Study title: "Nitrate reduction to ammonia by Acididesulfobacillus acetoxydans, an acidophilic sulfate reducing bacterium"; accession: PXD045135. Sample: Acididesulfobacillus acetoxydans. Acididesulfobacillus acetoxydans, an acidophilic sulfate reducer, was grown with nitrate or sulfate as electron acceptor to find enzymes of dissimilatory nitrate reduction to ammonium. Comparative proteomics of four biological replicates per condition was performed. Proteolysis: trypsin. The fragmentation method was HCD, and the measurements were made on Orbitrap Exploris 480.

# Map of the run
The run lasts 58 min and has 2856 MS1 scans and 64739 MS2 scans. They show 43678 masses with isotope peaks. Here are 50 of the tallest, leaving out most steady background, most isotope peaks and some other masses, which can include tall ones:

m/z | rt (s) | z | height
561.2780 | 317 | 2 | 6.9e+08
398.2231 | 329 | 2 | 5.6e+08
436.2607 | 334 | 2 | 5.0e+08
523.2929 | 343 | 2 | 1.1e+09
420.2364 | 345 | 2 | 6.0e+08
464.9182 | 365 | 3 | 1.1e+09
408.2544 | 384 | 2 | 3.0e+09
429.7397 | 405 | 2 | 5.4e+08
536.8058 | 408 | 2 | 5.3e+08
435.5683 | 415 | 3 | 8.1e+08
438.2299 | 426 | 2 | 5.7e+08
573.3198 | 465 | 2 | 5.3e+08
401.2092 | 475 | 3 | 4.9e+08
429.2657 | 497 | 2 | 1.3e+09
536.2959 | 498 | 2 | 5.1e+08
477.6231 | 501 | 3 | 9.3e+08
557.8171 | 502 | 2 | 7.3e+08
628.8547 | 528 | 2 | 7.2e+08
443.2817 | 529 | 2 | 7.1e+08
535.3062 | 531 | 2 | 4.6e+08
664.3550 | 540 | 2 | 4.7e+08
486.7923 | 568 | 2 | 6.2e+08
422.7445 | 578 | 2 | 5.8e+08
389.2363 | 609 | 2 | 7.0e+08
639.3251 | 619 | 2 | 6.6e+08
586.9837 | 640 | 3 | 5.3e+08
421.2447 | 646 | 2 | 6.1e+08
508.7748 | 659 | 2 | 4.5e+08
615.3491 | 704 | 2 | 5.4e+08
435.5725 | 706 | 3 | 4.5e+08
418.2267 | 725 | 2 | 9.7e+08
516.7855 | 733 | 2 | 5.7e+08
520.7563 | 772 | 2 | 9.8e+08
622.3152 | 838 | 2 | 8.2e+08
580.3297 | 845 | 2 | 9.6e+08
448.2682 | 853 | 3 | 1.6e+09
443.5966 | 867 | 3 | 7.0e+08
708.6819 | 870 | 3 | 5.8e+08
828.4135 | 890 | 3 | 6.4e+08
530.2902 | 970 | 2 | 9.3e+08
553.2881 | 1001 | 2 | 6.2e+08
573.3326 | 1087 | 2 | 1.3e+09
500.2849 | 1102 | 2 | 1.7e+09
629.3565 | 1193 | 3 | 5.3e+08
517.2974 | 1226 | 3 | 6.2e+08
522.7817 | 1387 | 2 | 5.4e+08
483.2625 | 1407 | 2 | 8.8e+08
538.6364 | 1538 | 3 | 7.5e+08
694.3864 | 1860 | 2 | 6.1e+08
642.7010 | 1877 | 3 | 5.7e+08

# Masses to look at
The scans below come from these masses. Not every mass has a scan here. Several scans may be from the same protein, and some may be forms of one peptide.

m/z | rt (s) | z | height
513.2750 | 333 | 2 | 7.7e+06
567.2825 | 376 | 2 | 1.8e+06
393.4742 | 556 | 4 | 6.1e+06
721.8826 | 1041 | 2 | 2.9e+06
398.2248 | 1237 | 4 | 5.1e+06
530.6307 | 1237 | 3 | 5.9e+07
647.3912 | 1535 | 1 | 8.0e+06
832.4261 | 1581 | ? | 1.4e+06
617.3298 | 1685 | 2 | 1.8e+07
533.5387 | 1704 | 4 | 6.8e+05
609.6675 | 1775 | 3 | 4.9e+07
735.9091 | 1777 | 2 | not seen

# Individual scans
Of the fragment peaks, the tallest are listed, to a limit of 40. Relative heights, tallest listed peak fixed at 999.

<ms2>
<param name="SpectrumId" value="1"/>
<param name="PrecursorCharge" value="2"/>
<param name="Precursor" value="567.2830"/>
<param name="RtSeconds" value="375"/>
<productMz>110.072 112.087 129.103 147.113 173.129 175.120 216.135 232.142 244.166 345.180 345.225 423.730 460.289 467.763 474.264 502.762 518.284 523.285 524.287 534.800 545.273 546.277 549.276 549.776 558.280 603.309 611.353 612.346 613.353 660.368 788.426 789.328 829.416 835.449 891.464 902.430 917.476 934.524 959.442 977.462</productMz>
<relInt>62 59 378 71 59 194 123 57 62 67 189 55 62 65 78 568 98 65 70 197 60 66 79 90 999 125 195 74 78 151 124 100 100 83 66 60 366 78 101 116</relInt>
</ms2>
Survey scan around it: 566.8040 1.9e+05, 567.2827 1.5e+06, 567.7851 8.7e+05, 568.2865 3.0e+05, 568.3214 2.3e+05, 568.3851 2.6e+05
Annotated peaks:
y1 +R: 175.120
y2 +G: 232.142
y3 +L: 345.225
y4 +E: 474.264
y5 +E: 603.309
y7++ +SR: 423.730
y9++ +GT: 502.762
b7: 789.328
b8 +L: 902.430
b9 +G: 959.442
y7-NH3: 829.416
precursor-H2O++: 558.280
imm(R-NH3): 112.087
Possible identities: {"EGTSREELGR": "secure"}

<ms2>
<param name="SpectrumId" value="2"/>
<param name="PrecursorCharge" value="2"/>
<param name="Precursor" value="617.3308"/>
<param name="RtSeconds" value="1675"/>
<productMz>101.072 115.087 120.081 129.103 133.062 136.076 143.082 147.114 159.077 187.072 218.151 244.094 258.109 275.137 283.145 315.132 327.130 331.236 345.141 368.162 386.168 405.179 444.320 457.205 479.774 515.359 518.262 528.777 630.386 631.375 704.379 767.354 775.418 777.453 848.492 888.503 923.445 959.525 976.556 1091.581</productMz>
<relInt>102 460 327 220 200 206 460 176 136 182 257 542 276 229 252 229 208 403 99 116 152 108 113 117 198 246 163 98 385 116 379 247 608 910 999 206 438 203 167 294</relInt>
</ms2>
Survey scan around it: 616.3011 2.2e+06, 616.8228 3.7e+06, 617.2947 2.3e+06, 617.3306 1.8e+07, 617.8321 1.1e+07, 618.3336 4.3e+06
Annotated peaks:
y1 +K: 147.114
y2 +A: 218.151
y3 +L: 331.236
y4 +I: 444.320
y5 +A: 515.359
y6 +D: 630.386
y7 +F: 777.453
y8 +A: 848.492
y9 +Q: 976.556
y10 +D: 1091.581
b2 +AA: 143.082
b3 +D: 258.109
b4 +Q: 386.168
b5 +A: 457.205
y1-H2O: 129.103
y9-NH3: 959.525
y9-H2O++: 479.774
b4-H2O: 368.162
a2: 115.087
int. ADQ: 315.132
int. AFDA: 405.179
imm(Q): 101.072
imm(F): 120.081
Possible identities: {"AADQAFDAILAK": "secure"}
Probable co-eluting peptide: DAGTIAGMEVLR (2+), giving b2 187.072, b3 244.094, b4 345.141, y6 704.379, y7 775.418, y8 888.503

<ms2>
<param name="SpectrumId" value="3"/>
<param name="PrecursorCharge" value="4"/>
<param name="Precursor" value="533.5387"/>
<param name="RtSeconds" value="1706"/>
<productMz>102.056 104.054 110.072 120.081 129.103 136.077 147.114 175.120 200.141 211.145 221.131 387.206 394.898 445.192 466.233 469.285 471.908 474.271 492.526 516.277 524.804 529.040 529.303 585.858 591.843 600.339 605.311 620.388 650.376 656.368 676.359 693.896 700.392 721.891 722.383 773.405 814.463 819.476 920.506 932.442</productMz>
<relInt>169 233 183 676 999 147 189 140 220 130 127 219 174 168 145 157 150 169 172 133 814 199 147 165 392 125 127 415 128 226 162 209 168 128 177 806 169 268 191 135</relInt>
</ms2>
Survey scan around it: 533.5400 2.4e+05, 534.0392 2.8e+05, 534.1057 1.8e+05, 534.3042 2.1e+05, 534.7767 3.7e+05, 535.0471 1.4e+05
Annotated peaks:
y1 +R: 175.120
y4 +EAV: 474.271
y5 +M: 605.311
y6 +A: 676.359
y7 +P: 773.405
y7++: 387.206
y11++: 591.843
y11+++: 394.898
y12++ +E: 656.368
y13++ +M: 721.891
b3-NH3: 445.192
b7-NH3: 932.442
b7-H2O++: 466.233
precursor-H2O++++: 529.040
imm(E): 102.056
imm(M): 104.054
imm(F): 120.081
Possible identities: {"QWFVKMEPLAKPAMEAVR": "probable"}

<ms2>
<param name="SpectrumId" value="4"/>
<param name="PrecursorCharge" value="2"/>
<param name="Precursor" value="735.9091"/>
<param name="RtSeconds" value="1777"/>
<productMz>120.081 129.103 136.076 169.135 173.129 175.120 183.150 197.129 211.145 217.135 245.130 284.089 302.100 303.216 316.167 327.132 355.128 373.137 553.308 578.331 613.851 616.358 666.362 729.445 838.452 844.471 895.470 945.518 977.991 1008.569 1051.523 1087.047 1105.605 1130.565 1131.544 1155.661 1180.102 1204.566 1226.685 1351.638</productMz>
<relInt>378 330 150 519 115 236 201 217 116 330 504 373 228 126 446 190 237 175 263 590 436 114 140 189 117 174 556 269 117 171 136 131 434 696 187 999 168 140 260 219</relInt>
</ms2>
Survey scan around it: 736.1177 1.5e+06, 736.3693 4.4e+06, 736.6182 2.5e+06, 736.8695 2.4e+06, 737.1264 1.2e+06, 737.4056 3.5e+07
Annotated peaks:
y1 +R: 175.120
y2 +K: 303.216
y6: 616.358
y7 +L: 729.445
y8 +D: 844.471
y9 +T: 945.518
y11 +PL: 1155.661
y11++: 578.331
y12 +A: 1226.685
y12++: 613.851
b2 +PF: 245.130
b3 +A: 316.167
a2: 217.135
int. PL-CO: 183.150
int. PL: 211.145
imm(F): 120.081
Possible identities: {"PFAPLTDLGQGAKR": "secure"}

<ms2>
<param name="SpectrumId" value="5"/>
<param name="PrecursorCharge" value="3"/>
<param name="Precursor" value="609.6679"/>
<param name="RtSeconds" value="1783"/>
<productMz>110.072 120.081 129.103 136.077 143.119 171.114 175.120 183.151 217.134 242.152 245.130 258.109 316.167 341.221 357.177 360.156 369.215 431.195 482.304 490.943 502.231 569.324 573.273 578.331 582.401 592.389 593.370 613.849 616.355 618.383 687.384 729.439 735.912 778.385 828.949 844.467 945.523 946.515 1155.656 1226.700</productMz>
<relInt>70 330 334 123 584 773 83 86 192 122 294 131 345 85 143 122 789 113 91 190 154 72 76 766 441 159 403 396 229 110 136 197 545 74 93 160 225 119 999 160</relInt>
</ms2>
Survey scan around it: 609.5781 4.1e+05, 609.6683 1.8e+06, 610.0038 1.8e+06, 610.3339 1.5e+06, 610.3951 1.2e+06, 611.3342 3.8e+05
Relative to scan 4, this peptide measures about 356.18 Da heavier. Shared peaks include that scan's y6, y7, y8, y9, y11, y11++, y12 and y12++.
Annotated peaks:
y1 +R: 175.120
y6: 616.355
y7 +L: 729.439
y8 +D: 844.467
y9 +T: 945.523
y11 +PL: 1155.656
y11++: 578.331
y12 +A: 1226.700
y12++: 613.849
y13++ +F: 687.384
y14++ +P: 735.912
y16++ +AD: 828.949
b2 +VA: 171.114
b3 +A: 242.152
b4 +D: 357.177
y11-H2O++: 569.324
a2: 143.119
int. PF-CO: 217.134
int. PF: 245.130
int. AAD: 258.109
int. PFA: 316.167
int. DPF: 360.156
int. ADPF: 431.195
imm(F): 120.081
Possible identities: {"VAADPFAPLTDLGQGAKR": "secure"}

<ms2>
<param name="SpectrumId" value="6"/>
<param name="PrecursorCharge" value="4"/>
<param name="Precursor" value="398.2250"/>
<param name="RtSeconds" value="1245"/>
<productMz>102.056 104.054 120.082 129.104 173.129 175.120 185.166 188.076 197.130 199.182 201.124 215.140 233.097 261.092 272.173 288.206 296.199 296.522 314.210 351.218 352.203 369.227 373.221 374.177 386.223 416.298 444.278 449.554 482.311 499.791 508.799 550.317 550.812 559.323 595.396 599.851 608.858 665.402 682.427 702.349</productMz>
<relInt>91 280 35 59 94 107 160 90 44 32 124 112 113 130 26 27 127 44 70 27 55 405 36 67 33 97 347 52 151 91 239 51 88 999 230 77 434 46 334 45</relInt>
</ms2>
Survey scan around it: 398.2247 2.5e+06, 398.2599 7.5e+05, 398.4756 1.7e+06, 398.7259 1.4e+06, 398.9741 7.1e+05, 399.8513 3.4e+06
Annotated peaks:
y1 +R: 175.120
y2 +L: 288.206
y3 +K: 416.298
y7++: 444.278
y7+++: 296.522
y8++ +E: 508.799
y9++ +T: 559.323
y9+++: 373.221
y10++ +V: 608.858
y11++ +L: 665.402
b2 +ME: 261.092
b3 +L: 374.177
y8-H2O++: 499.791
y9-H2O++: 550.317
y9-NH3++: 550.812
y10-H2O++: 599.851
a2: 233.097
int. VT-CO: 173.129
int. VT: 201.124
int. LVT-H2O: 296.199
int. LVT: 314.210
imm(E): 102.056
imm(M): 104.054
Possible identities: {"MELVTESRLDKLR": "secure"}

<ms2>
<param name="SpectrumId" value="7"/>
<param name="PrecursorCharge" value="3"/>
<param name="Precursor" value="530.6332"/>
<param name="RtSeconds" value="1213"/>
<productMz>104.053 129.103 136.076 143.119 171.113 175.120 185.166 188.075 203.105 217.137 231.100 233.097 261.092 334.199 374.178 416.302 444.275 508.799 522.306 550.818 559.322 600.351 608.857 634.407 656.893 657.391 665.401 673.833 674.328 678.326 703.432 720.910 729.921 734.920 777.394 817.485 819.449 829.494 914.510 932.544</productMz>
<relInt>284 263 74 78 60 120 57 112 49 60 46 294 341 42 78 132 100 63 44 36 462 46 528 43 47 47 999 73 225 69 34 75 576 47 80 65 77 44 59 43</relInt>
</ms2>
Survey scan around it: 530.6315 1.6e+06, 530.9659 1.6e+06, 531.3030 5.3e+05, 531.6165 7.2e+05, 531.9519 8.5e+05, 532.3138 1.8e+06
Same neutral mass as scan 6, at another charge. The peaks in common include scan 6's b3, y1, y3, y7++, y8++, y9++, y10++ and y11++.
Annotated peaks:
y1 +R: 175.120
y3 +KL: 416.302
y7++: 444.275
y8++ +E: 508.799
y9++ +T: 559.322
y10++ +V: 608.857
y11++ +L: 665.401
y12++ +E: 729.921
b2 +ME: 261.092
b3 +L: 374.178
y12-H2O++: 720.910
a2: 233.097
int. TE-CO: 203.105
int. TE: 231.100
imm(M): 104.053
Possible identities: {"MELVTESRLDKLR": "secure"}

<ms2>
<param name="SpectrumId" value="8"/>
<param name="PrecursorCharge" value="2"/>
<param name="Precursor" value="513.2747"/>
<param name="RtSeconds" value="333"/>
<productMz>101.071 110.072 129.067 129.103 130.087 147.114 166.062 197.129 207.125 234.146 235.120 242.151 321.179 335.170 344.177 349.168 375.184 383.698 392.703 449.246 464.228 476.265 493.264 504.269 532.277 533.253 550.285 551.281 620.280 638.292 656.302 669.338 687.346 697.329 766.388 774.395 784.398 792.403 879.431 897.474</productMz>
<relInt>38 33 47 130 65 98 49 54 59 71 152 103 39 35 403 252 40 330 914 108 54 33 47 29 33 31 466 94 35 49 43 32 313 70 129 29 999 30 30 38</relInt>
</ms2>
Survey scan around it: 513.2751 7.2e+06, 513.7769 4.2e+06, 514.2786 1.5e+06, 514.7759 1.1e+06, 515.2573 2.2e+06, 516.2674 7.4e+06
Annotated peaks:
y1 +K: 147.114
y2 +S: 234.146
y3 +S: 321.179
y5 +TA: 493.264
y6 +G: 550.285
y7 +H: 687.346
y7++: 344.177
y8 +P: 784.398
y8++: 392.703
y9++ +L: 449.246
b2 +GA: 129.067
b3 +L: 242.151
b5 +PH: 476.265
b9: 792.403
b10 +S: 879.431
y1-H2O: 129.103
y1-NH3: 130.087
y6-H2O: 532.277
y7-H2O: 669.338
y7-H2O++: 335.170
y8-H2O: 766.388
y8-H2O++: 383.698
b9-H2O: 774.395
a2: 101.071
precursor-H2O++: 504.269
int. PH-CO: 207.125
int. PH: 235.120
int. PHGTA: 464.228
imm(H): 110.072
Possible identities: {"GALPHGTASSK": "secure"}

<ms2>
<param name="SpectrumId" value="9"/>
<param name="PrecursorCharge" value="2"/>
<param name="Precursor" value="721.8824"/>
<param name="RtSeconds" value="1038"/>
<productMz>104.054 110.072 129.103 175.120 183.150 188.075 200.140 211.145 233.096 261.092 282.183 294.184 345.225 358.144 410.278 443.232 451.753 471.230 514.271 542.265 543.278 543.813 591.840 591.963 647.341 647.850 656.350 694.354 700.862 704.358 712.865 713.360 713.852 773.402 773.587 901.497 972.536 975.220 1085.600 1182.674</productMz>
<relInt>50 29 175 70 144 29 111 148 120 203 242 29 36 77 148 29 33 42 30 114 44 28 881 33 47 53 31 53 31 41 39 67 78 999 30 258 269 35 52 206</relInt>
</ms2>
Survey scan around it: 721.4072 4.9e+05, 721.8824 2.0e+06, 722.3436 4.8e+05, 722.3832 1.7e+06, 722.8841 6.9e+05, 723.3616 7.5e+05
Relative to scan 3, the neutral mass is about 688.38 Da lighter. Shared peaks include scan 3's y1, y7 and y11++.
Annotated peaks:
y1 +R: 175.120
y3 +AV: 345.225
y7: 773.402
y8 +K: 901.497
y9 +A: 972.536
y11 +PL: 1182.674
y11++: 591.840
b2 +ME: 261.092
b3 +P: 358.144
b4 +L: 471.230
b5 +A: 542.265
y12-NH3++: 647.850
a2: 233.096
a4: 443.232
a5: 514.271
int. PL-CO: 183.150
int. AK: 200.140
int. PL: 211.145
int. PLA: 282.183
int. PLAK: 410.278
imm(M): 104.054
Possible identities: {"MEPLAKPAMEAVR": "secure"}

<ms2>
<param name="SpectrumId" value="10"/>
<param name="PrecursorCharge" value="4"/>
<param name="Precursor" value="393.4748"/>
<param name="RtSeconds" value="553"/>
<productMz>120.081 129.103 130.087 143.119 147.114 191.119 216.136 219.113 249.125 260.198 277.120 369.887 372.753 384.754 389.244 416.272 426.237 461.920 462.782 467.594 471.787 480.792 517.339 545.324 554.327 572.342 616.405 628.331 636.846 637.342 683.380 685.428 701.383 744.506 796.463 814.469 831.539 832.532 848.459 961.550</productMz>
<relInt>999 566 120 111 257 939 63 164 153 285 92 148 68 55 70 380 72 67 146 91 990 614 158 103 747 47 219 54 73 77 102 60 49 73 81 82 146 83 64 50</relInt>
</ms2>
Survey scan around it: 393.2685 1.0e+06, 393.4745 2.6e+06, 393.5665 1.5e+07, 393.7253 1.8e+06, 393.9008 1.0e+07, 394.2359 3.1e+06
Annotated peaks:
y10++: 636.846
y11+++ +K: 467.594
y10-NH3++: 628.331
a2: 143.119
Possible identities: {"AVKDEEEIGRIRR": "uncertain"}

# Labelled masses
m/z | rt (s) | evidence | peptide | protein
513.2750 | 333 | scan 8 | GALPHGTASSK | Aminopeptidase YpdF (A0A8S0WGS5)
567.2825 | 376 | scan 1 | EGTSREELGR | valS
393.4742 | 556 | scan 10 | AVKDEEEIGRIRR (uncertain) | Aminopeptidase YpdF (A0A8S0WGS5), if the peptide is right
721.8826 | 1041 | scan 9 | MEPLAKPAMEAVR | valS
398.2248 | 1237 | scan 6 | MELVTESRLDKLR | Aminopeptidase YpdF (A0A8S0WGS5)
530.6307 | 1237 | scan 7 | MELVTESRLDKLR | Aminopeptidase YpdF (A0A8S0WGS5)
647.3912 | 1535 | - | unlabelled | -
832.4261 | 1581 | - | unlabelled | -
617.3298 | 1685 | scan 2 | AADQAFDAILAK | Aminopeptidase YpdF (A0A8S0WGS5)
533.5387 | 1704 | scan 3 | QWFVKMEPLAKPAMEAVR | valS
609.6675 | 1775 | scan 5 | VAADPFAPLTDLGQGAKR | Aminopeptidase YpdF (A0A8S0WGS5)
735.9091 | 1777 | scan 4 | PFAPLTDLGQGAKR | Aminopeptidase YpdF (A0A8S0WGS5)

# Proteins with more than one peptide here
- Scans 1, 3 and 9: 3 peptides of Valine--tRNA ligase (valS, A0A8S0XA20). These scans cover residues 109-118 and 368-385 of its 914 residues.
- Scans 2, 4, 5, 6, 7 and 8: 5 peptides of Aminopeptidase YpdF (DEACI_2490, A0A8S0WGS5). These scans cover residues 1-13, 76-93, 146-157 and 195-205 of its 358 residues. Scan 10 may belong here too.